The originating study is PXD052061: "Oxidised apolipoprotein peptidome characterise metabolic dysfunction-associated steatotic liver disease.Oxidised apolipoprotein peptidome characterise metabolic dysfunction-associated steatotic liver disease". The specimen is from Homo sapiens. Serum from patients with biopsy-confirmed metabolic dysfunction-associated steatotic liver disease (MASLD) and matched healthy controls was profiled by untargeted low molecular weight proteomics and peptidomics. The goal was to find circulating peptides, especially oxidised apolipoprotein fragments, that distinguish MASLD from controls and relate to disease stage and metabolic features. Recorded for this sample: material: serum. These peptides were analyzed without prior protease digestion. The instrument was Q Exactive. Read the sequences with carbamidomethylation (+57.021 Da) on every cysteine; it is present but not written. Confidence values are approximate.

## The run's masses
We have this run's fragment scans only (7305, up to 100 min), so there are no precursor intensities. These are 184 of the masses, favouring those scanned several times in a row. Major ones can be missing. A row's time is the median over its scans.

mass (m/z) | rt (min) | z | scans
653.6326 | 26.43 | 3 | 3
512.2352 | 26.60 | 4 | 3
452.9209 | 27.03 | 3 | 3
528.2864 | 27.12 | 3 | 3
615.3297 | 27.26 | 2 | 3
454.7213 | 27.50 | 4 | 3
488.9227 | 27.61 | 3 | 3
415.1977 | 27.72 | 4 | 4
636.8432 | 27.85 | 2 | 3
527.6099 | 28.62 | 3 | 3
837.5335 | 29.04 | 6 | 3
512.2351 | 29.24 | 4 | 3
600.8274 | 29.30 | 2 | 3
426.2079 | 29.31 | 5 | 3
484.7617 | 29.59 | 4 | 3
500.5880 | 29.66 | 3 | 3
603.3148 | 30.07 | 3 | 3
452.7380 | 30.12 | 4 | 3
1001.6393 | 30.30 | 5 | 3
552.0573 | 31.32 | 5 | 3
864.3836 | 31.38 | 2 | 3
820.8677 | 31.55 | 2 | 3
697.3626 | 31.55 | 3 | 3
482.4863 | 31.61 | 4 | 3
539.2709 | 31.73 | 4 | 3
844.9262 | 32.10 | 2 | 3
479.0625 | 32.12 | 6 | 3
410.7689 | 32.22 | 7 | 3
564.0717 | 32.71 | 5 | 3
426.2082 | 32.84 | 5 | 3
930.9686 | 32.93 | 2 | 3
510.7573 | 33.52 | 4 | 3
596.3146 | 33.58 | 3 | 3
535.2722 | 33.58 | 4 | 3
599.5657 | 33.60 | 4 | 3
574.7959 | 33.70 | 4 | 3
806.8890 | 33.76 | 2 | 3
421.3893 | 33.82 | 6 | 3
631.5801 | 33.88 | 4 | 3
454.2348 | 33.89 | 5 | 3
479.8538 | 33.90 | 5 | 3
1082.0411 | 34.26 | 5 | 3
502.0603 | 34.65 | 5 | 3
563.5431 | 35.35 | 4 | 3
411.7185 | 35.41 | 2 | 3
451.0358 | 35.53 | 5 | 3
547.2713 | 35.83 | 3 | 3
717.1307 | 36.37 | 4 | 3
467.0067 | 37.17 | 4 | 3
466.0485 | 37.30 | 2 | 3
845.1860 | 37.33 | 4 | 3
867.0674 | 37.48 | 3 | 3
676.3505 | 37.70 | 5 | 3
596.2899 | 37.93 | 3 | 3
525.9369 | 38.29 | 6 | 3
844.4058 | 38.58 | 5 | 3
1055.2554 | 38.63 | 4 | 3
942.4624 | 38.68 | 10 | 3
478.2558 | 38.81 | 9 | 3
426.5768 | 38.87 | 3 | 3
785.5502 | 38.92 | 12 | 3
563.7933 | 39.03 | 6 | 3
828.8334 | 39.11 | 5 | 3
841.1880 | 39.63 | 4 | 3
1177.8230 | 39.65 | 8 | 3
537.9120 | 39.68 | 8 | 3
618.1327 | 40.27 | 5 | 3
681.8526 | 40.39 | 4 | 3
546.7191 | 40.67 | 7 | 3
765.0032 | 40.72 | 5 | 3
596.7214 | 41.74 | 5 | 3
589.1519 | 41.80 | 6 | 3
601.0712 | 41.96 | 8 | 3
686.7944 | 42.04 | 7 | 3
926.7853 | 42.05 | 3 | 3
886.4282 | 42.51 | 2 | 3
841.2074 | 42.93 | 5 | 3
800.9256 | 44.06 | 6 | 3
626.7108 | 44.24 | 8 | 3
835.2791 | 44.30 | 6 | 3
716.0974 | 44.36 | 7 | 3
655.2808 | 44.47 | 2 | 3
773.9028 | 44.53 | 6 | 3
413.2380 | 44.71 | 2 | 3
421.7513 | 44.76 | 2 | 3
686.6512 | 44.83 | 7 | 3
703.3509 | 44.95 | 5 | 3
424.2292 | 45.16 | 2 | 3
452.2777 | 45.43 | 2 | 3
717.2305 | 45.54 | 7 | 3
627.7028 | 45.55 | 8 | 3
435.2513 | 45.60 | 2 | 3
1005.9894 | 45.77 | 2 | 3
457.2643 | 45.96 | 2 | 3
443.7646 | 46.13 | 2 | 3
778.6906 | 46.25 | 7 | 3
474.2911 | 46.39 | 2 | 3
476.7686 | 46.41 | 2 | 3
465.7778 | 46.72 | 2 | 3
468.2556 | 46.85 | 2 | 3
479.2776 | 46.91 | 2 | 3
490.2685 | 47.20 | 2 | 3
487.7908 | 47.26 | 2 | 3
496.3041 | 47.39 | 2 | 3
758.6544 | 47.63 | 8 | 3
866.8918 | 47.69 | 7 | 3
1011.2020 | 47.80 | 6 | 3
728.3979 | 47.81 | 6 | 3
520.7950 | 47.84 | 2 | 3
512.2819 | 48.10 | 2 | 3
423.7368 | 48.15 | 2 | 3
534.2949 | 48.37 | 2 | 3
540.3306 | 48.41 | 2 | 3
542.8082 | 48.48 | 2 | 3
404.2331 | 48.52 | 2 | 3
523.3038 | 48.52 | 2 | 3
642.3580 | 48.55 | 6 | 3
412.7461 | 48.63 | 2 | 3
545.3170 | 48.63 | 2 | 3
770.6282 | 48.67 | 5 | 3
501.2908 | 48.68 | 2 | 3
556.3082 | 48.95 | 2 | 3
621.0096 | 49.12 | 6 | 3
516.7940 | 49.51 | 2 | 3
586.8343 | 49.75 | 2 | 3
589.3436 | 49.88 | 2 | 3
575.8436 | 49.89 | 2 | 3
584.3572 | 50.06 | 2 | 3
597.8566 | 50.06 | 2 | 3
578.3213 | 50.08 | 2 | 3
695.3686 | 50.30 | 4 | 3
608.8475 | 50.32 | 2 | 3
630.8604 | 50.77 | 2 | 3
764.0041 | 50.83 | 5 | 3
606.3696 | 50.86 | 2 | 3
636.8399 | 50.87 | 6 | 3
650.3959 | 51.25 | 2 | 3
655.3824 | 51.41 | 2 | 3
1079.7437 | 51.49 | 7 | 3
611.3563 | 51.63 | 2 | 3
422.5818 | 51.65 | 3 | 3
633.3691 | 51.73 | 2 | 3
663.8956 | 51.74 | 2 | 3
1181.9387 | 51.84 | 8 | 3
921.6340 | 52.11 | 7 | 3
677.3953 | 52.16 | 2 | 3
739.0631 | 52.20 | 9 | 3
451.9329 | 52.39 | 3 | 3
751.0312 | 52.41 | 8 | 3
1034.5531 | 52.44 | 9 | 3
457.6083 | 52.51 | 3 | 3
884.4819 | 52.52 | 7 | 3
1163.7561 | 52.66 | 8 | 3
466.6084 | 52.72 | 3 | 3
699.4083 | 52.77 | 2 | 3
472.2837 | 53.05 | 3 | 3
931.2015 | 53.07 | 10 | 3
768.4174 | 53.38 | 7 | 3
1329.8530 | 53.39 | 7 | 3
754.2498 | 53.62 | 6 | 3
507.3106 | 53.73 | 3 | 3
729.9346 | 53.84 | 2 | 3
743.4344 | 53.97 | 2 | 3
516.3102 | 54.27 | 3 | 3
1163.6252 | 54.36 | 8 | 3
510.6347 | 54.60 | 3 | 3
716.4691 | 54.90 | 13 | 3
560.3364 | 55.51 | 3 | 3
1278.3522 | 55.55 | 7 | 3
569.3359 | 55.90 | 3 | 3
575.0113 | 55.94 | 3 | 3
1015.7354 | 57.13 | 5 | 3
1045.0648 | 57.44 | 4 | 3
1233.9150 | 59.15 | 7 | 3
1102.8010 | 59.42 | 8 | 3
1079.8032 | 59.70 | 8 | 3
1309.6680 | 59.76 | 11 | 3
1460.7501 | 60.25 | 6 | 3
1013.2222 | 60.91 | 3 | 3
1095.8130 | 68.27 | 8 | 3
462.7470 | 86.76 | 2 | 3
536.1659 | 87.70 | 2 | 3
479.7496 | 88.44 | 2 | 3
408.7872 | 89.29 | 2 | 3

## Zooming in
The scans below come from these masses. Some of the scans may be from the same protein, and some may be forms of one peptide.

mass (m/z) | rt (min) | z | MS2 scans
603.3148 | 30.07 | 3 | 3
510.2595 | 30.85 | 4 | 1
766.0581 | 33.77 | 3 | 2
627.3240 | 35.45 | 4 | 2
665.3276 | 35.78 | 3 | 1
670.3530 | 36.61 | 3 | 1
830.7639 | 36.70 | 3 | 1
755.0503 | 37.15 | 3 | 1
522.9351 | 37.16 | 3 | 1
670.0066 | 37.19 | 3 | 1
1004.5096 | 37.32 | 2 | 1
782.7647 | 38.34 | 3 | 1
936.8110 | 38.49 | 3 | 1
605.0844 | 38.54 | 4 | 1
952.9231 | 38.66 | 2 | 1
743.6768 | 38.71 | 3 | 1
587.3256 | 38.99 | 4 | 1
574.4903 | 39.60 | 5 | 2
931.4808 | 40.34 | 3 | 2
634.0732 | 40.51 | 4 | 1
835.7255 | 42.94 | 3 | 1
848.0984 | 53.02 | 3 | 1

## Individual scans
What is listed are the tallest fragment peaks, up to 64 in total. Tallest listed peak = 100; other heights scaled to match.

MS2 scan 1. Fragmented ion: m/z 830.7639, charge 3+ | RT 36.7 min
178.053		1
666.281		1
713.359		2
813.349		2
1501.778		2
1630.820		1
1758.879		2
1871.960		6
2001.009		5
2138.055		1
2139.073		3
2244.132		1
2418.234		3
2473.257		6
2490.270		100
Peak identities:
| m/z | ion |
|---|---|
| 1501.778 | y13 |
| 1630.820 | y14 |
| 1758.879 | y15 |
| 1871.960 | y16 |
| 2001.009 | y17 |
| 2138.055 | y18 |
| 713.359 | y18+++ |
| 2490.270 | p |
| 2139.073 | y18 iso1 |
Candidate: (-17.03)-QKLHELQEKLSPLGEEMRDRA
ID confidence: 0.90

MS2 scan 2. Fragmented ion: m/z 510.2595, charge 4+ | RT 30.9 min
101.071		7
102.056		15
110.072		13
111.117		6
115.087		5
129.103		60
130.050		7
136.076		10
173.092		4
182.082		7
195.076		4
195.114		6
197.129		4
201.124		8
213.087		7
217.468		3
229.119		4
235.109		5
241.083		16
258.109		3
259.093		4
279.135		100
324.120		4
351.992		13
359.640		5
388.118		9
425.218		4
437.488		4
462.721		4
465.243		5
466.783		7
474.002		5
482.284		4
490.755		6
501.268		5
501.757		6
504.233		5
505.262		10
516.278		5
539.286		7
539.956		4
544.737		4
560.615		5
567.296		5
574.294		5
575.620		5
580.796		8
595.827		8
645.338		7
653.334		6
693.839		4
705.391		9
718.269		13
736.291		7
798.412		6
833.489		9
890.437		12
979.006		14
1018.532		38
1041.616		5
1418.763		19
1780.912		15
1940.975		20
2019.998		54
Peak identities:
| m/z | ion |
|---|---|
| 182.082 | y1 |
| 279.135 | y2 |
| 705.391 | y6 |
| 833.489 | y7 |
| 466.783 | y8++ |
| 595.827 | y10++ |
| 1418.763 | y12 |
| 1780.912 | y15 |
| 258.109 | b2 |
| 241.083 | b2-NH3 |
| 388.118 | b3-NH3 |
| 718.269 | b6-NH3 |
| 359.640 | b6-NH3++ |
| 544.737 | b9-H2O++ |
| 693.839 | b12-H2O++ |
| 101.071 | a1 |
| 102.056 | E immonium |
| 136.076 | Y immonium |
Candidate: QEM(+15.99)SKDLEEVKAKVQPY
ID confidence: 0.99

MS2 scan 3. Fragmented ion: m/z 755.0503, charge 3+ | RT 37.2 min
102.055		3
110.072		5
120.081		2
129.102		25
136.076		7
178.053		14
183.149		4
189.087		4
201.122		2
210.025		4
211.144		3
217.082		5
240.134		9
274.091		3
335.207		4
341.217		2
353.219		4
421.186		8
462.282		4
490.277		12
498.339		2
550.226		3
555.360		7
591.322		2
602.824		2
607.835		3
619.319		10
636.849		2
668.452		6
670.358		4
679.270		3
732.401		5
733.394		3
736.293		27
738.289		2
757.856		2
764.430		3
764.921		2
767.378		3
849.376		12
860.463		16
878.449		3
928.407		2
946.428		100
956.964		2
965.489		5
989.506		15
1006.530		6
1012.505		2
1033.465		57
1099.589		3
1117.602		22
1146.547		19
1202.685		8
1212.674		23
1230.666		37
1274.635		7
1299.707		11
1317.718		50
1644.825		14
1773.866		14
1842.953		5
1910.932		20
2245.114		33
Compared with scan 1, the neutral mass is about 227.14 Da lighter. Shifted by that mass: that scan's y13 to 1274.635 (y11 here), y16 to 1644.825 (y14 here), y17 to 1773.866 (y15 here), y18 to 1910.932 (y16 here).
Peak identities:
| m/z | ion |
|---|---|
| 421.186 | y3 |
| 550.226 | y4 |
| 679.270 | y5 |
| 736.293 | y6 |
| 849.376 | y7 |
| 946.428 | y8 |
| 1033.465 | y9 |
| 1146.547 | y10 |
| 1274.635 | y11 |
| 1644.825 | y14 |
| 1773.866 | y15 |
| 1910.932 | y16 |
| 1012.505 | y17++ |
| 240.134 | b2 |
| 353.219 | b3 |
| 490.277 | b4 |
| 619.319 | b5 |
| 732.401 | b6 |
| 860.463 | b7 |
| 989.506 | b8 |
| 1117.602 | b9 |
| 1317.718 | b11 |
| 764.430 | b13++ |
| 1842.953 | b16 |
| 757.856 | y13-NH3++ |
| 335.207 | b3-H2O |
| 1099.589 | b9-H2O |
| 1212.674 | b10-H2O |
| 1299.707 | b11-H2O |
| 462.282 | a4 |
| 591.322 | a5 |
| 183.149 | int PL-CO |
| 201.122 | int LS |
| 211.144 | int PL |
| 102.055 | E immonium |
| 110.072 | H immonium |
Candidate: (-17.03)-QKLHELQEKLSPLGEEMRD
ID confidence: 0.99

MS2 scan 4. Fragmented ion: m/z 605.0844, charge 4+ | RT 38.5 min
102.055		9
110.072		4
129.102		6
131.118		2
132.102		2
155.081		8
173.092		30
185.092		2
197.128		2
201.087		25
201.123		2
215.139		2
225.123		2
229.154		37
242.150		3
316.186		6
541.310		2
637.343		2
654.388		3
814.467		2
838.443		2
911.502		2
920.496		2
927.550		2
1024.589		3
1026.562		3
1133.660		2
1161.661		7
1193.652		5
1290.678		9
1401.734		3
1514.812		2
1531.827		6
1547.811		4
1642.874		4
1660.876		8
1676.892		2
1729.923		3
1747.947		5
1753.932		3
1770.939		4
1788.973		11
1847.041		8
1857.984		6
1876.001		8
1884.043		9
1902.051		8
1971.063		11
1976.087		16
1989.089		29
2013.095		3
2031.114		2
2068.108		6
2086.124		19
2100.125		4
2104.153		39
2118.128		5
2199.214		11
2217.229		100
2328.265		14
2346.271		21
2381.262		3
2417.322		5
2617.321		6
Peak identities:
| m/z | ion |
|---|---|
| 132.102 | y1 |
| 229.154 | y2 |
| 316.186 | y3 |
| 814.467 | y7 |
| 927.550 | y8 |
| 1193.652 | y10 |
| 1847.041 | y16 |
| 1976.087 | y17 |
| 2104.153 | y18 |
| 2217.229 | y19 |
| 2346.271 | y20 |
| 201.087 | b2 |
| 2086.124 | y18-H2O |
| 2199.214 | y19-H2O |
| 2328.265 | y20-H2O |
| 173.092 | a2 |
| 2417.322 | p |
| 185.092 | int SP |
| 201.123 | int LS |
| 242.150 | int LQ |
| 102.055 | E immonium |
| 110.072 | H immonium |
Candidate: AELQEGARQKLHELQEKLSPL
ID confidence: 0.99

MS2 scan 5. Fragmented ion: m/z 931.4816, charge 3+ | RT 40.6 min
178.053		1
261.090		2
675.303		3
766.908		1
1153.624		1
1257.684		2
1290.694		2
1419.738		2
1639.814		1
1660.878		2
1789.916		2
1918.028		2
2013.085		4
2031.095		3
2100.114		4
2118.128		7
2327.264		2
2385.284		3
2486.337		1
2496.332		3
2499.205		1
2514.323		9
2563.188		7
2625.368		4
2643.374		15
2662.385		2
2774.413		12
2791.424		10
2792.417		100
Peak identities:
| m/z | ion |
|---|---|
| 675.303 | y6 |
| 1639.814 | y14 |
| 1153.624 | b10 |
| 1290.694 | b11 |
| 1419.738 | b12 |
| 766.908 | b13++ |
| 1660.878 | b14 |
| 1789.916 | b15 |
| 1918.028 | b16 |
| 2031.095 | b17 |
| 2118.128 | b18 |
| 2385.284 | b21 |
| 2514.323 | b22 |
| 1257.684 | b22++ |
| 2643.374 | b23 |
| 261.090 | y2-H2O |
| 2013.085 | b17-H2O |
| 2100.114 | b18-H2O |
| 2496.332 | b22-H2O |
| 2625.368 | b23-H2O |
| 2486.337 | a22 |
| 2792.417 | p |
Candidate: ELQEGARQKLHELQEKLSPLGEEM
ID confidence: 0.99

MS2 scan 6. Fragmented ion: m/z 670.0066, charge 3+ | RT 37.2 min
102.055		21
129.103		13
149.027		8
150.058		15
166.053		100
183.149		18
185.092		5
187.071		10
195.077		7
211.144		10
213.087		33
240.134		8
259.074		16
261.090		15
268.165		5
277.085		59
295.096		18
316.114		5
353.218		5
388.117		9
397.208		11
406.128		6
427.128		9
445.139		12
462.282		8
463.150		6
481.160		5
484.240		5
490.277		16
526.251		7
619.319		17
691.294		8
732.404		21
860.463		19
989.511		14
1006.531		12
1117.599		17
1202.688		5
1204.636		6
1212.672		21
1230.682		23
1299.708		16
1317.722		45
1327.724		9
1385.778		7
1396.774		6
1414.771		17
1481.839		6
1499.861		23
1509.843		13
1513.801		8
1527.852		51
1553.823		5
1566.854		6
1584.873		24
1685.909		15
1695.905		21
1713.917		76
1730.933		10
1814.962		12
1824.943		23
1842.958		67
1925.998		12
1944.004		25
Compared with scan 3, this peptide measures about 255.13 Da lighter. The peaks in common include scan 3's b4, b5, b6, b7, b8, b9, b11 and b16. Moved by the same mass: that scan's y3 to 166.053 (y1 here), y4 to 295.096 (y2 here), y6 to 481.160 (y4 here), y8 to 691.294 (y6 here).
Peak identities:
| m/z | ion |
|---|---|
| 166.053 | y1 |
| 295.096 | y2 |
| 481.160 | y4 |
| 691.294 | y6 |
| 240.134 | b2 |
| 353.218 | b3 |
| 490.277 | b4 |
| 619.319 | b5 |
| 732.404 | b6 |
| 860.463 | b7 |
| 989.511 | b8 |
| 1117.599 | b9 |
| 1230.682 | b10 |
| 1317.722 | b11 |
| 1414.771 | b12 |
| 1527.852 | b13 |
| 1584.873 | b14 |
| 1713.917 | b15 |
| 1842.958 | b16 |
| 277.085 | y2-H2O |
| 406.128 | y3-H2O |
| 463.150 | y4-H2O |
| 1212.672 | b10-H2O |
| 1299.708 | b11-H2O |
| 1509.843 | b13-H2O |
| 1566.854 | b14-H2O |
| 1695.905 | b15-H2O |
| 1824.943 | b16-H2O |
| 462.282 | a4 |
| 1202.688 | a10 |
| 1499.861 | a13 |
| 1814.962 | a16 |
| 183.149 | int PL-CO |
| 185.092 | int SP |
| 187.071 | int GE |
| 211.144 | int PL |
| 268.165 | int PLG |
| 316.114 | int GEE |
| 397.208 | int PLGE |
| 526.251 | int PLGEE |
| 102.055 | E immonium |
Candidate: (-17.03)-QKLHELQEKLSPLGEEM(+15.99)
ID confidence: 0.99

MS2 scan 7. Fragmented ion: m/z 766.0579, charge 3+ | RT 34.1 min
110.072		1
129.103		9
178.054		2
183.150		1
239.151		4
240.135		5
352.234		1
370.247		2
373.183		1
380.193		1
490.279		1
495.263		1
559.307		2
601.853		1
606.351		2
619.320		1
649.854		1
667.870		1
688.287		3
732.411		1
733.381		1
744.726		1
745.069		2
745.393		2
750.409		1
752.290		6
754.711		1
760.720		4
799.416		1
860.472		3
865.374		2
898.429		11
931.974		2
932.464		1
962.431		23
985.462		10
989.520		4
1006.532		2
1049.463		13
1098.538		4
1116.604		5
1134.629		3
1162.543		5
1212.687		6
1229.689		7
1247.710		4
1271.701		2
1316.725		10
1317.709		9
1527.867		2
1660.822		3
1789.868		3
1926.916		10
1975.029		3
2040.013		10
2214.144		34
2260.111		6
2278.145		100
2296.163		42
Peak identities:
| m/z | ion |
|---|---|
| 752.290 | y6 |
| 865.374 | y7 |
| 962.431 | y8 |
| 1049.463 | y9 |
| 1162.543 | y10 |
| 1660.822 | y14 |
| 1789.868 | y15 |
| 1926.916 | y16 |
| 2040.013 | y17 |
| 370.247 | b3 |
| 1006.532 | b8 |
| 1134.629 | b9 |
| 1247.710 | b10 |
| 667.870 | b11++ |
| 373.183 | y3-CH4SO |
| 688.287 | y6-CH4SO |
| 898.429 | y8-CH4SO |
| 985.462 | y9-CH4SO |
| 1098.538 | y10-CH4SO |
| 239.151 | b2-H2O |
| 240.135 | b2-NH3 |
| 352.234 | b3-H2O |
| 490.279 | b4-NH3 |
| 619.320 | b5-NH3 |
| 732.411 | b6-NH3 |
| 860.472 | b7-NH3 |
| 559.307 | b9-NH3++ |
| 1316.725 | b11-H2O |
| 1317.709 | b11-NH3 |
| 1527.867 | b13-NH3 |
| 744.726 | p-CH4SO+++ |
| 2296.163 | p |
| 380.193 | int LHE |
| 110.072 | H immonium |
Candidate: QKLHELQEKLSPLGEEM(+15.99)RD
ID confidence: 0.99

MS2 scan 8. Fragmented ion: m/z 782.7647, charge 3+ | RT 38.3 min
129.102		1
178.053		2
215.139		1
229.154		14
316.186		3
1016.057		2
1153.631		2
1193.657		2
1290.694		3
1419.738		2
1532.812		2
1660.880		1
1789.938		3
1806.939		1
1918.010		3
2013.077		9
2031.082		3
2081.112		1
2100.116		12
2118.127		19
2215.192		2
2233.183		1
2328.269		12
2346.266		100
Against scan 4, this peptide measures about 71.04 Da lighter. Recurring here: that scan's y2, y3 and y10.
Peak identities:
| m/z | ion |
|---|---|
| 229.154 | y2 |
| 316.186 | y3 |
| 1193.657 | y10 |
| 1153.631 | b10 |
| 1290.694 | b11 |
| 1419.738 | b12 |
| 1532.812 | b13 |
| 1660.880 | b14 |
| 1789.938 | b15 |
| 1918.010 | b16 |
| 2031.082 | b17 |
| 1016.057 | b17++ |
| 2118.127 | b18 |
| 2215.192 | b19 |
| 2013.077 | b17-H2O |
| 2100.116 | b18-H2O |
| 215.139 | a2 |
| 2346.266 | p |
Candidate: ELQEGARQKLHELQEKLSPL
ID confidence: 0.99

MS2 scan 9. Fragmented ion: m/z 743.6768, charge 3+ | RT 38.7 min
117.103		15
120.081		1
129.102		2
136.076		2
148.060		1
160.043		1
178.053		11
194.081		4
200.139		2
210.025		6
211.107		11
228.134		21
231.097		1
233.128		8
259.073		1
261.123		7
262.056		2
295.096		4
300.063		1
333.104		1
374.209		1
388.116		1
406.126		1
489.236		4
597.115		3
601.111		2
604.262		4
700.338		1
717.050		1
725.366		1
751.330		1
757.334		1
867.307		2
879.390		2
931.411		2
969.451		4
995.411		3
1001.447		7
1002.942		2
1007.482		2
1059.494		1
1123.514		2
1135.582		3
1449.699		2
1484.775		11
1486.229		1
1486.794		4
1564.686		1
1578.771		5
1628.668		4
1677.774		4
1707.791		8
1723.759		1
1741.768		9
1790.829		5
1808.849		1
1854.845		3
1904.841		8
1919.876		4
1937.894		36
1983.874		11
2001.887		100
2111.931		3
Peak identities:
| m/z | ion |
|---|---|
| 148.060 | y1 |
| 295.096 | y2 |
| 995.411 | y7 |
| 1123.514 | y8 |
| 757.334 | y11++ |
| 1741.768 | y13 |
| 1904.841 | y14 |
| 2001.887 | y15 |
| 1001.447 | y15++ |
| 228.134 | b2 |
| 231.097 | y2-CH4SO |
| 406.126 | y3-H2O |
| 931.411 | y7-CH4SO |
| 1564.686 | y12-CH4SO |
| 1677.774 | y13-CH4SO |
| 1723.759 | y13-H2O |
| 1937.894 | y15-CH4SO |
| 1983.874 | y15-H2O |
| 969.451 | y15-CH4SO++ |
| 2111.931 | y16-H2O |
| 211.107 | b2-NH3 |
| 200.139 | a2 |
| 233.128 | int PY-CO |
| 261.123 | int PY |
| 374.209 | int PYL |
| 489.236 | int PYLD |
| 604.262 | int PYLDD |
| 751.330 | int PYLDDF |
| 120.081 | F immonium |
| 136.076 | Y immonium |
Candidate: VQPYLDDFQKKWQEEM(+15.99)E
ID confidence: 0.99

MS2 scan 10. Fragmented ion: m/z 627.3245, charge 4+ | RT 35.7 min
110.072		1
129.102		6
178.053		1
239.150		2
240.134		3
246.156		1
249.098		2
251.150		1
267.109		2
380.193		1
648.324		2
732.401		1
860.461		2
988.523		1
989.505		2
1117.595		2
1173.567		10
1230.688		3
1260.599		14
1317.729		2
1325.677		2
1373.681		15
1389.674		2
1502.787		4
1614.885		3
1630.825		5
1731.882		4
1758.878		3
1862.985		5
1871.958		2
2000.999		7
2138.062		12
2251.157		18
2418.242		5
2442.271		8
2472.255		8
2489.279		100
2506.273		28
Relative to scan 6, the neutral mass is about 498.27 Da heavier. Recurring here: that scan's b2, b6, b7, b8, b9, b10 and b11.
Peak identities:
| m/z | ion |
|---|---|
| 246.156 | y2 |
| 1389.674 | y12 |
| 240.134 | b2 |
| 732.401 | b6 |
| 860.461 | b7 |
| 989.505 | b8 |
| 1117.595 | b9 |
| 1230.688 | b10 |
| 1317.729 | b11 |
| 1325.677 | y12-CH4SO |
| 2506.273 | p |
| 110.072 | H immonium |
Candidate: (-17.03)-QKLHELQEKLSPLGEEM(+15.99)RDRA
ID confidence: 0.85
Lower-ranked matches: anything else [0.15]

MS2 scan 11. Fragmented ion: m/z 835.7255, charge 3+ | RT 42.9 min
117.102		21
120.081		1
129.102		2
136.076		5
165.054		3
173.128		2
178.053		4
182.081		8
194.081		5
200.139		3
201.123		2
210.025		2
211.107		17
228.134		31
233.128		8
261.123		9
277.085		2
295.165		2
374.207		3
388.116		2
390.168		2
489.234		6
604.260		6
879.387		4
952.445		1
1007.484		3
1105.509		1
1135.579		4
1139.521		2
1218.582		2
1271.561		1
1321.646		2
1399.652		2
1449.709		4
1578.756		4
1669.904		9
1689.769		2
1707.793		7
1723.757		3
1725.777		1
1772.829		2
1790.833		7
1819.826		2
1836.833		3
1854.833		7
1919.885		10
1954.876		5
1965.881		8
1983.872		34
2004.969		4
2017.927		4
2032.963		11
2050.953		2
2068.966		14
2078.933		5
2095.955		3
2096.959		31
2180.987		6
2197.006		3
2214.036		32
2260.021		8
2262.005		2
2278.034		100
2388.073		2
Relative to scan 9, the neutral mass is about 276.15 Da heavier. Recurring here: that scan's b2. Moved by the same mass: that scan's y7 to 1271.561 (y9 here), y8 to 1399.652 (y10 here), y13 to 2017.927 (y15 here), y14 to 2180.987 (y16 here), y15 to 2278.034 (y17 here).
Peak identities:
| m/z | ion |
|---|---|
| 182.081 | y1 |
| 295.165 | y2 |
| 1271.561 | y9 |
| 1399.652 | y10 |
| 2017.927 | y15 |
| 2180.987 | y16 |
| 2278.034 | y17 |
| 1139.521 | y17++ |
| 228.134 | b2 |
| 2214.036 | y17-CH4SO |
| 2260.021 | y17-H2O |
| 2388.073 | y18-H2O |
| 211.107 | b2-NH3 |
| 200.139 | a2 |
| 374.207 | int PYL |
| 390.168 | int M(+15.99)EL |
| 489.234 | int PYLD |
| 604.260 | int PYLDD |
| 120.081 | F immonium |
| 136.076 | Y immonium |
Candidate: VQPYLDDFQKKWQEEM(+15.99)ELY
ID confidence: 0.90

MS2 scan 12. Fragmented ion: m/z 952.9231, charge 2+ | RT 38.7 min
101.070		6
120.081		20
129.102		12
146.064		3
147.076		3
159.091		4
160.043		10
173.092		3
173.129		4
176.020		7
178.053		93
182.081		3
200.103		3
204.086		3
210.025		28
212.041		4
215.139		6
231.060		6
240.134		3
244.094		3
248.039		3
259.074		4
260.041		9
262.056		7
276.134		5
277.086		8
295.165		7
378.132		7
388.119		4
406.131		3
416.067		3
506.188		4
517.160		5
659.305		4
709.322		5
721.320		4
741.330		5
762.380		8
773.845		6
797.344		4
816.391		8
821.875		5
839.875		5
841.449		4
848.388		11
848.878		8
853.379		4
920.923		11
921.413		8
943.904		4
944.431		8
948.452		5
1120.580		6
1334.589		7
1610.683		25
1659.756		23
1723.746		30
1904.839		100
Peak identities:
| m/z | ion |
|---|---|
| 182.081 | y1 |
| 295.165 | y2 |
| 231.060 | b2 |
| 378.132 | b3 |
| 506.188 | b4 |
| 762.380 | b6 |
| 948.452 | b7 |
| 1334.589 | b10 |
| 741.330 | b11++ |
| 1610.683 | b12 |
| 1723.746 | b13 |
| 797.344 | b12-NH3++ |
| 1659.756 | b13-CH4SO |
| 853.379 | b13-H2O++ |
| 920.923 | p-CH4SO++ |
| 943.904 | p-H2O++ |
| 1904.839 | p |
| 388.119 | int EEM(+15.99)-H2O |
| 406.131 | int EEM(+15.99) |
| 101.070 | Q immonium |
| 120.081 | F immonium |
| 159.091 | W immonium |
Candidate: DDFQKKWQEEM(+15.99)ELY
ID confidence: 0.99

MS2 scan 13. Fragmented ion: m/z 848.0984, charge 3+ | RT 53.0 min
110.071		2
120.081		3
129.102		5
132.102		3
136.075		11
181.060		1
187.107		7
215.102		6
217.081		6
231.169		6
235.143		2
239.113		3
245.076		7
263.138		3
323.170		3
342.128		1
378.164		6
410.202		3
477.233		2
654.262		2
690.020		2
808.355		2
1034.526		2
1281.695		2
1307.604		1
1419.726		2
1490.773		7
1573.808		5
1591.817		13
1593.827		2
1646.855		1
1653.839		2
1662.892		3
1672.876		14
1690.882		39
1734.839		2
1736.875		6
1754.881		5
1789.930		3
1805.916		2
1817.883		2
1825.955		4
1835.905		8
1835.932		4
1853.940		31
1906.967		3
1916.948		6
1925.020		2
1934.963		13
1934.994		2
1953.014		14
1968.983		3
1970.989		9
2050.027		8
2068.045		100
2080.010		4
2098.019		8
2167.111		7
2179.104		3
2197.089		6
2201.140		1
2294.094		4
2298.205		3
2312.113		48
Peak identities:
| m/z | ion |
|---|---|
| 132.102 | y1 |
| 231.169 | y2 |
| 2201.140 | y19 |
| 2298.205 | y20 |
| 245.076 | b2 |
| 342.128 | b3 |
| 1307.604 | b11 |
| 1734.839 | b15 |
| 1934.963 | b17 |
| 2098.019 | b18 |
| 2197.089 | b19 |
| 2312.113 | b20 |
| 1817.883 | b16-H2O |
| 1916.948 | b17-H2O |
| 2080.010 | b18-H2O |
| 2294.094 | b20-H2O |
| 217.081 | a2 |
| 1906.967 | a17 |
| 323.170 | int PPQ |
| 378.164 | int YVD |
| 410.202 | int PPQS |
| 477.233 | int VYVD |
| 136.075 | Y immonium |
Candidate: DEPPQSPWDRVKDLATVYVDVL
ID confidence: 0.99

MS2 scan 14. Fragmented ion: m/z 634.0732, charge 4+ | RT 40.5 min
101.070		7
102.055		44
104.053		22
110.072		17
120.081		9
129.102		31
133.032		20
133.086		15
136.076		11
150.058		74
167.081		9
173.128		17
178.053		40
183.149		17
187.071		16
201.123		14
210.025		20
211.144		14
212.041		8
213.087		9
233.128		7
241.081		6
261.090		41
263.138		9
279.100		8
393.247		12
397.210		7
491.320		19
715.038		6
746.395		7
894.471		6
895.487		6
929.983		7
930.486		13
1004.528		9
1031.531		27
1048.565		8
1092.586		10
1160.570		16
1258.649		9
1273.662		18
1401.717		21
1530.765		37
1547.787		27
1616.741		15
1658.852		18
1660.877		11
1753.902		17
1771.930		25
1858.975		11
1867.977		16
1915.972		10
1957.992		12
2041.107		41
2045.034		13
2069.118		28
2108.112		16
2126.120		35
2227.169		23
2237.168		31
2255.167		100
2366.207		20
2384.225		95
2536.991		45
Compared with scan 5, this peptide measures about 259.16 Da lighter. Shifted by that mass: scan 5's b10 to 894.471 (b8 here), b11 to 1031.531 (b9 here), b12 to 1160.570 (b10 here), b14 to 1401.717 (b12 here), b15 to 1530.765 (b13 here).
Peak identities:
| m/z | ion |
|---|---|
| 150.058 | y1 |
| 279.100 | y2 |
| 241.081 | b2 |
| 894.471 | b8 |
| 1031.531 | b9 |
| 1160.570 | b10 |
| 1273.662 | b11 |
| 1401.717 | b12 |
| 1530.765 | b13 |
| 1658.852 | b14 |
| 1771.930 | b15 |
| 1858.975 | b16 |
| 929.983 | b16++ |
| 2069.118 | b18 |
| 2126.120 | b19 |
| 2255.167 | b20 |
| 2384.225 | b21 |
| 261.090 | y2-H2O |
| 1753.902 | b15-H2O |
| 2108.112 | b19-H2O |
| 2237.168 | b20-H2O |
| 2366.207 | b21-H2O |
| 213.087 | a2 |
| 2041.107 | a18 |
| 2227.169 | a20 |
| 173.128 | int LS-CO |
| 183.149 | int PL-CO |
| 187.071 | int EG |
| 201.123 | int LS |
| 211.144 | int PL |
| 397.210 | int PLGE |
| 101.070 | Q immonium |
| 102.055 | E immonium |
| 104.053 | M immonium |
| 110.072 | H immonium |
| 930.486 | b16++ iso1 |
Candidate: (-17.03)-QEGARQKLHELQEKLSPLGEEM
ID confidence: 0.99

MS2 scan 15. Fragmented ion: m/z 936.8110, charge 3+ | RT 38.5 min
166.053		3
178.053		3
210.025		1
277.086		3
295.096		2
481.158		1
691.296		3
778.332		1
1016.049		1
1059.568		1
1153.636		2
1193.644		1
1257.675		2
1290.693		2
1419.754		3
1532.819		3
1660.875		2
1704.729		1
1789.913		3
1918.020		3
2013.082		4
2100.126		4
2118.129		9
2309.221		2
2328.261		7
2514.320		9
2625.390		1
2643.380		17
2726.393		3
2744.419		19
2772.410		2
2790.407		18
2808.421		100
Against scan 5, this peptide measures about 15.99 Da heavier. The peaks in common include scan 5's b12, b14, b15, b16, b18, b22, b22++ and b23. Moved by the same mass: scan 5's y6 to 691.296.
Peak identities:
| m/z | ion |
|---|---|
| 166.053 | y1 |
| 295.096 | y2 |
| 481.158 | y4 |
| 691.296 | y6 |
| 778.332 | y7 |
| 2309.221 | y20 |
| 1153.636 | b10 |
| 1290.693 | b11 |
| 1419.754 | b12 |
| 1532.819 | b13 |
| 1660.875 | b14 |
| 1789.913 | b15 |
| 1918.020 | b16 |
| 1016.049 | b17++ |
| 2118.129 | b18 |
| 1059.568 | b18++ |
| 2328.261 | b20 |
| 2514.320 | b22 |
| 1257.675 | b22++ |
| 2643.380 | b23 |
| 277.086 | y2-H2O |
| 2013.082 | b17-H2O |
| 2100.126 | b18-H2O |
| 2625.390 | b23-H2O |
| 2808.421 | p |
Candidate: ELQEGARQKLHELQEKLSPLGEEM(+15.99)
ID confidence: 0.99

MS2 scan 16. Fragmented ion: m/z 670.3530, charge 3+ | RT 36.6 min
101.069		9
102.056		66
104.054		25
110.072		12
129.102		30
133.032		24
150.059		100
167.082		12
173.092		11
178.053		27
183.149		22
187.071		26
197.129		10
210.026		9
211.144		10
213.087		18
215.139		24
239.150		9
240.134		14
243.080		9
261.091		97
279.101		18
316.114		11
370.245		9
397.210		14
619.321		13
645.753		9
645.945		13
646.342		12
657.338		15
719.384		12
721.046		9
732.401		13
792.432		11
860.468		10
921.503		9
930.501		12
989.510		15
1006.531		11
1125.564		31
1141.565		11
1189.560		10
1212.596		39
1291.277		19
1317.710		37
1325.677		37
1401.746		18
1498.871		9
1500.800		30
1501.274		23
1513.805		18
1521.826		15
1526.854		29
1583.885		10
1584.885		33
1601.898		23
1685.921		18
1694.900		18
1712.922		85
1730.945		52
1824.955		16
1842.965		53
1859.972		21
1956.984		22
Compared with scan 5, this peptide measures about 783.39 Da lighter. Shifted by that mass: that scan's b10 to 370.245 (b3 here), b15 to 1006.531 (b8 here), b21 to 1601.898 (b14 here), b22 to 1730.945 (b15 here), b23 to 1859.972 (b16 here).
Peak identities:
| m/z | ion |
|---|---|
| 150.059 | y1 |
| 279.101 | y2 |
| 370.245 | b3 |
| 1006.531 | b8 |
| 1601.898 | b14 |
| 1730.945 | b15 |
| 1859.972 | b16 |
| 930.501 | b16++ |
| 261.091 | y2-H2O |
| 239.150 | b2-H2O |
| 240.134 | b2-NH3 |
| 619.321 | b5-NH3 |
| 732.401 | b6-NH3 |
| 860.468 | b7-NH3 |
| 989.510 | b8-NH3 |
| 1317.710 | b11-NH3 |
| 1583.885 | b14-H2O |
| 1584.885 | b14-NH3 |
| 1712.922 | b15-H2O |
| 1842.965 | b16-NH3 |
| 101.069 | a1 |
| 183.149 | int PL-CO |
| 187.071 | int GE |
| 211.144 | int PL |
| 316.114 | int GEE |
| 397.210 | int PLGE |
| 102.056 | E immonium |
| 104.054 | M immonium |
| 110.072 | H immonium |
Candidate: QKLHELQEKLSPLGEEM
ID confidence: 0.90

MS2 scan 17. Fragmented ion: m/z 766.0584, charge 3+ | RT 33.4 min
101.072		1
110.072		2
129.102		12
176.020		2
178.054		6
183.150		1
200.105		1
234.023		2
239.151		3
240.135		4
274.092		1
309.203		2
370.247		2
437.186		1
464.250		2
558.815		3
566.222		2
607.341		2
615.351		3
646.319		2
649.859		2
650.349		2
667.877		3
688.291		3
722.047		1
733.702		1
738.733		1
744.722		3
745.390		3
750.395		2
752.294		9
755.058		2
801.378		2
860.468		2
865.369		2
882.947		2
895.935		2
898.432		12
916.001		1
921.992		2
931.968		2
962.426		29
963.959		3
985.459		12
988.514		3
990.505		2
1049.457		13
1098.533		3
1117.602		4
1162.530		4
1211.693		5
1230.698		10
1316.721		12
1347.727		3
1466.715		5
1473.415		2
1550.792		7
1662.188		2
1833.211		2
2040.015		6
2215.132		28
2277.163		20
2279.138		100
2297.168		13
The same precursor as scan 7. The peaks in common include scan 7's b3, b11++, y6, y7, y8, y9, y10 and y17.
Peak identities:
| m/z | ion |
|---|---|
| 437.186 | y3 |
| 566.222 | y4 |
| 752.294 | y6 |
| 865.369 | y7 |
| 962.426 | y8 |
| 1049.457 | y9 |
| 1162.530 | y10 |
| 963.959 | y16++ |
| 2040.015 | y17 |
| 370.247 | b3 |
| 667.877 | b11++ |
| 688.291 | y6-CH4SO |
| 801.378 | y7-CH4SO |
| 898.432 | y8-CH4SO |
| 985.459 | y9-CH4SO |
| 931.968 | y16-CH4SO++ |
| 239.151 | b2-H2O |
| 240.135 | b2-NH3 |
| 860.468 | b7-NH3 |
| 988.514 | b8-H2O |
| 1117.602 | b9-NH3 |
| 558.815 | b9-H2O++ |
| 1230.698 | b10-NH3 |
| 615.351 | b10-H2O++ |
| 1316.721 | b11-H2O |
| 921.992 | b16-NH3++ |
| 101.072 | a1 |
| 744.722 | p-CH4SO+++ |
| 110.072 | H immonium |
Candidate: QKLHELQEKLSPLGEEM(+15.99)RD
ID confidence: 0.99

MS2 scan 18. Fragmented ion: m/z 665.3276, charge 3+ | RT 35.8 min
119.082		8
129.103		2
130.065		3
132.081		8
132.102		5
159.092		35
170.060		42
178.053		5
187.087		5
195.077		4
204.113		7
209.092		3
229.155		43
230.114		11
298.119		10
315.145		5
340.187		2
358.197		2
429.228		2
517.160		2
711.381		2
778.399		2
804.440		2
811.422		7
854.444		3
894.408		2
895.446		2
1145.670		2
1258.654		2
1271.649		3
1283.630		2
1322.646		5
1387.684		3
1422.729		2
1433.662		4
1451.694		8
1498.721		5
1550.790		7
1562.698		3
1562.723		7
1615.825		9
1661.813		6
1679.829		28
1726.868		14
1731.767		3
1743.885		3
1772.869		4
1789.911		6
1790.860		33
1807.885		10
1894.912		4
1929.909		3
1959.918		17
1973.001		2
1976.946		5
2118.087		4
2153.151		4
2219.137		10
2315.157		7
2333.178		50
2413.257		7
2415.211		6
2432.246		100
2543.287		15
Peak identities:
| m/z | ion |
|---|---|
| 132.102 | y1 |
| 229.155 | y2 |
| 358.197 | y3 |
| 1145.670 | y9 |
| 711.381 | y11++ |
| 1550.790 | y12 |
| 1679.829 | y13 |
| 1807.885 | y14 |
| 315.145 | b2 |
| 340.187 | y3-H2O |
| 1615.825 | y13-CH4SO |
| 1661.813 | y13-H2O |
| 1743.885 | y14-CH4SO |
| 1790.860 | y14-NH3 |
| 895.446 | y14-H2O++ |
| 298.119 | b2-NH3 |
| 159.092 | W immonium |
Candidate: WQEEM(+15.99)ELYRQKVEPL
ID confidence: 0.99

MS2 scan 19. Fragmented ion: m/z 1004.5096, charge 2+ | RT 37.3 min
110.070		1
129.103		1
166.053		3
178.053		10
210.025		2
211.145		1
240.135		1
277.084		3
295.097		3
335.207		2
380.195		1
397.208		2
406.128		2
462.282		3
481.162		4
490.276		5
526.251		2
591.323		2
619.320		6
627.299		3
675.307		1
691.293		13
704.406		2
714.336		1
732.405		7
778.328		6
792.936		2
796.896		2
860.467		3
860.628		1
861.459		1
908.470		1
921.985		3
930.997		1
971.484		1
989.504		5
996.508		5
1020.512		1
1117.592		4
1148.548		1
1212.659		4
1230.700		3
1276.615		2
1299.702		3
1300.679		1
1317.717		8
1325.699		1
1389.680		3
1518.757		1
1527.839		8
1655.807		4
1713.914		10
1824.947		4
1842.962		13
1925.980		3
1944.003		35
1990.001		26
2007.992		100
Same neutral mass as scan 6, in a different charge state and at about the same time. Shared peaks include scan 6's b11, b13, b15, b16, y1, y2, y4 and y6.
Peak identities:
| m/z | ion |
|---|---|
| 166.053 | y1 |
| 295.097 | y2 |
| 481.162 | y4 |
| 691.293 | y6 |
| 778.328 | y7 |
| 1148.548 | y10 |
| 1276.615 | y11 |
| 1389.680 | y12 |
| 1518.757 | y13 |
| 1655.807 | y14 |
| 240.135 | b2 |
| 490.276 | b4 |
| 619.320 | b5 |
| 732.405 | b6 |
| 860.467 | b7 |
| 989.504 | b8 |
| 1117.592 | b9 |
| 1230.700 | b10 |
| 1317.717 | b11 |
| 1527.839 | b13 |
| 792.936 | b14++ |
| 1713.914 | b15 |
| 1842.962 | b16 |
| 921.985 | b16++ |
| 277.084 | y2-H2O |
| 406.128 | y3-H2O |
| 627.299 | y6-CH4SO |
| 714.336 | y7-CH4SO |
| 1325.699 | y12-CH4SO |
| 335.207 | b3-H2O |
| 971.484 | b8-H2O |
| 1212.659 | b10-H2O |
| 1299.702 | b11-H2O |
| 1300.679 | b11-NH3 |
| 1824.947 | b16-H2O |
| 462.282 | a4 |
| 591.323 | a5 |
| 704.406 | a6 |
| 211.145 | int PL |
| 380.195 | int LHE |
| 397.208 | int PLGE |
| 526.251 | int PLGEE |
| 110.070 | H immonium |
Candidate: (-17.03)-QKLHELQEKLSPLGEEM(+15.99)
ID confidence: 0.99

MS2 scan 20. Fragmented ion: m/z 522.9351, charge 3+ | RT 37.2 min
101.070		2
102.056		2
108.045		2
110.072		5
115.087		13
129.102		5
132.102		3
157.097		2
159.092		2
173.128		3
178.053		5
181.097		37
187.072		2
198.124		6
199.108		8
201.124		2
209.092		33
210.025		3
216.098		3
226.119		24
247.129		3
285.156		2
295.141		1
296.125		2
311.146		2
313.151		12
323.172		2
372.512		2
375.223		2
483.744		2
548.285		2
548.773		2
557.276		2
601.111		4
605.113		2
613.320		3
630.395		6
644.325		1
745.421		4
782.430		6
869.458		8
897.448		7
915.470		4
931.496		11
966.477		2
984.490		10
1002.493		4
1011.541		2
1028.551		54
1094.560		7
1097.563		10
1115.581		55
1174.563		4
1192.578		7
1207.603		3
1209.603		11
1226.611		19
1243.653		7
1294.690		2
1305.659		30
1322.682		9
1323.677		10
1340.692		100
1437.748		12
Peak identities:
| m/z | ion |
|---|---|
| 132.102 | y1 |
| 247.129 | y2 |
| 375.223 | y3 |
| 630.395 | y5 |
| 745.421 | y6 |
| 931.496 | y7 |
| 1028.551 | y8 |
| 1115.581 | y9 |
| 1243.653 | y10 |
| 1340.692 | y11 |
| 1437.748 | y12 |
| 1192.578 | b10 |
| 1097.563 | y9-H2O |
| 1226.611 | y10-NH3 |
| 613.320 | y10-H2O++ |
| 1322.682 | y11-H2O |
| 1323.677 | y11-NH3 |
| 209.092 | b2-H2O |
| 1174.563 | b10-H2O |
| 102.056 | a1 |
| 199.108 | a2 |
| 198.124 | int PQ-CO |
| 216.098 | int QS |
| 226.119 | int PQ |
| 295.141 | int PQS-H2O |
| 313.151 | int PQS |
| 323.172 | int PPQ |
| 782.430 | int PWDRVK |
| 101.070 | Q immonium |
| 159.092 | W immonium |
Candidate: EPPQSPWDRVKDL
ID confidence: 0.99

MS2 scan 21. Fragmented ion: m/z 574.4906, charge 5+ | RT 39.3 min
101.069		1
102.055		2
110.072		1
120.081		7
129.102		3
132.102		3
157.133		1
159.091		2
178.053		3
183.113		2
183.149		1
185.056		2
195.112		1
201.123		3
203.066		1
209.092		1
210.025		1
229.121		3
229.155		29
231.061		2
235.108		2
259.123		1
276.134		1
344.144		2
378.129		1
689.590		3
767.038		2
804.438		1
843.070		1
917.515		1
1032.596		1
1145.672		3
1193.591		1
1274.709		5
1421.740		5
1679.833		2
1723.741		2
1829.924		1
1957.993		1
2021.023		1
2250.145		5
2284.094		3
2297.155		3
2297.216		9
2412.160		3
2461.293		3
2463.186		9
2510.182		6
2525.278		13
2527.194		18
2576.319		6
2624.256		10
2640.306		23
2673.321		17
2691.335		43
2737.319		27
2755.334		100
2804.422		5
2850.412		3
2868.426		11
Relative to scan 18, this peptide measures about 874.46 Da heavier. Shared peaks include that scan's y1, y2, y9 and y13.
Peak identities:
| m/z | ion |
|---|---|
| 132.102 | y1 |
| 229.155 | y2 |
| 1032.596 | y8 |
| 1145.672 | y9 |
| 1274.709 | y10 |
| 1421.740 | y11 |
| 1679.833 | y13 |
| 2250.145 | y17 |
| 2525.278 | y19 |
| 2755.334 | y21 |
| 229.121 | b2 |
| 344.144 | b3 |
| 1723.741 | b13 |
| 2284.094 | b17 |
| 2412.160 | b18 |
| 2640.306 | b20 |
| 2737.319 | b21 |
| 2461.293 | y19-CH4SO |
| 2576.319 | y20-CH4SO |
| 2691.335 | y21-CH4SO |
| 2673.321 | b21-CH4SO |
| 201.123 | a2 |
| 2868.426 | p |
| 203.066 | int DD-CO |
| 231.061 | int DD |
| 276.134 | int FQ |
| 378.129 | int DDF |
| 102.055 | E immonium |
| 120.081 | F immonium |
| 159.091 | W immonium |
Candidate: LDDFQKKWQEEM(+15.99)ELYRQKVEPL
ID confidence: 0.99

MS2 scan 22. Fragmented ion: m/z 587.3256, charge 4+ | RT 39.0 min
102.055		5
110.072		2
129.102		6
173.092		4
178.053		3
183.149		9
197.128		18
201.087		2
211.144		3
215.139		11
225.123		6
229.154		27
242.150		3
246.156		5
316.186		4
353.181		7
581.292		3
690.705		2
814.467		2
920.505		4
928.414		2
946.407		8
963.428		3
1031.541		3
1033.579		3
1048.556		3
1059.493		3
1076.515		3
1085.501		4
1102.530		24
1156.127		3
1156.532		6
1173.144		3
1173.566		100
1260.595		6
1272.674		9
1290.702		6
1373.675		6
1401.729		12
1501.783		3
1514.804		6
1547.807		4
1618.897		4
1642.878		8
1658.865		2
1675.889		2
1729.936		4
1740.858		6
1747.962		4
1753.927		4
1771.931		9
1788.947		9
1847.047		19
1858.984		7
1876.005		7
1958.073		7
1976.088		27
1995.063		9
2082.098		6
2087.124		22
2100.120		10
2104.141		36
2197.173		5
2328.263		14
Compared with scan 4, the neutral mass is about 71.04 Da lighter. The peaks in common include that scan's y2, y3, y7, y16, y17 and y18.
Peak identities:
| m/z | ion |
|---|---|
| 229.154 | y2 |
| 316.186 | y3 |
| 814.467 | y7 |
| 1847.047 | y16 |
| 1976.088 | y17 |
| 2104.141 | y18 |
| 211.144 | y2-H2O |
| 1958.073 | y17-H2O |
| 2087.124 | y18-NH3 |
| 225.123 | b2-H2O |
| 353.181 | b3-H2O |
| 1272.674 | b11-H2O |
| 1401.729 | b12-H2O |
| 1514.804 | b13-H2O |
| 1642.878 | b14-H2O |
| 2100.120 | b18-H2O |
| 2197.173 | b19-H2O |
| 102.055 | a1 |
| 215.139 | a2 |
| 242.150 | int LQ |
| 110.072 | H immonium |
Candidate: ELQEGARQKLHELQEKLSPL
ID confidence: 0.90

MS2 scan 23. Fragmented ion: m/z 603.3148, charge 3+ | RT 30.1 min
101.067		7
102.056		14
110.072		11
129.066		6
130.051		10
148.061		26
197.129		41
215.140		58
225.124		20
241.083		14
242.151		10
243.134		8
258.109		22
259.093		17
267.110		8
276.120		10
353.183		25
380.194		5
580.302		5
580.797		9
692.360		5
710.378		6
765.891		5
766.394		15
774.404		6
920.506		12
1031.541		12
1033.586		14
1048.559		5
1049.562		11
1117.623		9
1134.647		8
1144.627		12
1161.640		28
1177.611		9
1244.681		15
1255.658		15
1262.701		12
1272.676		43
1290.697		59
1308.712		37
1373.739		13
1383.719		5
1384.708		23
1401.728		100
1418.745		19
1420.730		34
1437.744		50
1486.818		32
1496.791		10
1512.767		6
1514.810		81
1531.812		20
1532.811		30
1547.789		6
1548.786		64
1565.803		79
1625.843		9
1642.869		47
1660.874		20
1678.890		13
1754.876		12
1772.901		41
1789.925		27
Relative to scan 8, the neutral mass is about 538.35 Da lighter. The peaks in common include that scan's b11, b13 and b14.
Peak identities:
| m/z | ion |
|---|---|
| 148.061 | y1 |
| 276.120 | y2 |
| 1308.712 | y11 |
| 1437.744 | y12 |
| 1565.803 | y13 |
| 1678.890 | y14 |
| 243.134 | b2 |
| 1290.697 | b11 |
| 710.378 | b12++ |
| 1532.811 | b13 |
| 1660.874 | b14 |
| 130.051 | y1-H2O |
| 258.109 | y2-H2O |
| 259.093 | y2-NH3 |
| 1420.730 | y12-NH3 |
| 1547.789 | y13-H2O |
| 1548.786 | y13-NH3 |
| 774.404 | y13-H2O++ |
| 225.124 | b2-H2O |
| 353.183 | b3-H2O |
| 766.394 | b7-H2O |
| 1272.676 | b11-H2O |
| 1401.728 | b12-H2O |
| 1514.810 | b13-H2O |
| 1642.869 | b14-H2O |
| 102.056 | a1 |
| 215.140 | a2 |
| 1262.701 | a11 |
| 129.066 | int GA |
| 242.151 | int LQ |
| 267.110 | int HE |
| 380.194 | int LHE |
| 110.072 | H immonium |
Candidate: ELQEGARQKLHELQE
ID confidence: 0.99

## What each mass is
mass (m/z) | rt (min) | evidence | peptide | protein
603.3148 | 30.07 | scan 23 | ELQEGARQKLHELQE | APOA1
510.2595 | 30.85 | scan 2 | QEM(+15.99)SKDLEEVKAKVQPY | APOA1
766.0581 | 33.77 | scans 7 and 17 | QKLHELQEKLSPLGEEM(+15.99)RD | APOA1
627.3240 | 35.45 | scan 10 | (-17.03)-QKLHELQEKLSPLGEEM(+15.99)RDRA | APOA1
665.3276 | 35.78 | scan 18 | WQEEM(+15.99)ELYRQKVEPL | APOA1
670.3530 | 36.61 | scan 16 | QKLHELQEKLSPLGEEM | APOA1
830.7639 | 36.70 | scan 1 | (-17.03)-QKLHELQEKLSPLGEEMRDRA | APOA1
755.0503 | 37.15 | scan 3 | (-17.03)-QKLHELQEKLSPLGEEMRD | APOA1
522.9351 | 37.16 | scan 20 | EPPQSPWDRVKDL | APOA1
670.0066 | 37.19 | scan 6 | (-17.03)-QKLHELQEKLSPLGEEM(+15.99) | APOA1
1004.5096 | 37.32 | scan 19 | (-17.03)-QKLHELQEKLSPLGEEM(+15.99) | APOA1
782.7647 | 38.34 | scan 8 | ELQEGARQKLHELQEKLSPL | APOA1
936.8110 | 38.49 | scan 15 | ELQEGARQKLHELQEKLSPLGEEM(+15.99) | APOA1
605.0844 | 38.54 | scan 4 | AELQEGARQKLHELQEKLSPL | APOA1
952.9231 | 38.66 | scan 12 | DDFQKKWQEEM(+15.99)ELY | APOA1
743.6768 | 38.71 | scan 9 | VQPYLDDFQKKWQEEM(+15.99)E | APOA1
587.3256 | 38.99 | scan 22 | ELQEGARQKLHELQEKLSPL | APOA1
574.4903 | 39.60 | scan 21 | LDDFQKKWQEEM(+15.99)ELYRQKVEPL | APOA1
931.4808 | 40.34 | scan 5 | ELQEGARQKLHELQEKLSPLGEEM | APOA1
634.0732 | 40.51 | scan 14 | (-17.03)-QEGARQKLHELQEKLSPLGEEM | APOA1
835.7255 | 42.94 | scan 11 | VQPYLDDFQKKWQEEM(+15.99)ELY | APOA1
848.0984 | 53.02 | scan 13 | DEPPQSPWDRVKDLATVYVDVL | APOA1

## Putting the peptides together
- Scans 1, 2, 3, 4, 5, 6, 7, 8, 9, 10, 11, 12, 13, 14, 15, 16, 17, 18, 19, 20, 21, 22 and 23: 16 peptides of Apolipoprotein A-I (APOA1, P02647). These scans cover residues 25-46, 108-146 and 148-176 of its 267 residues.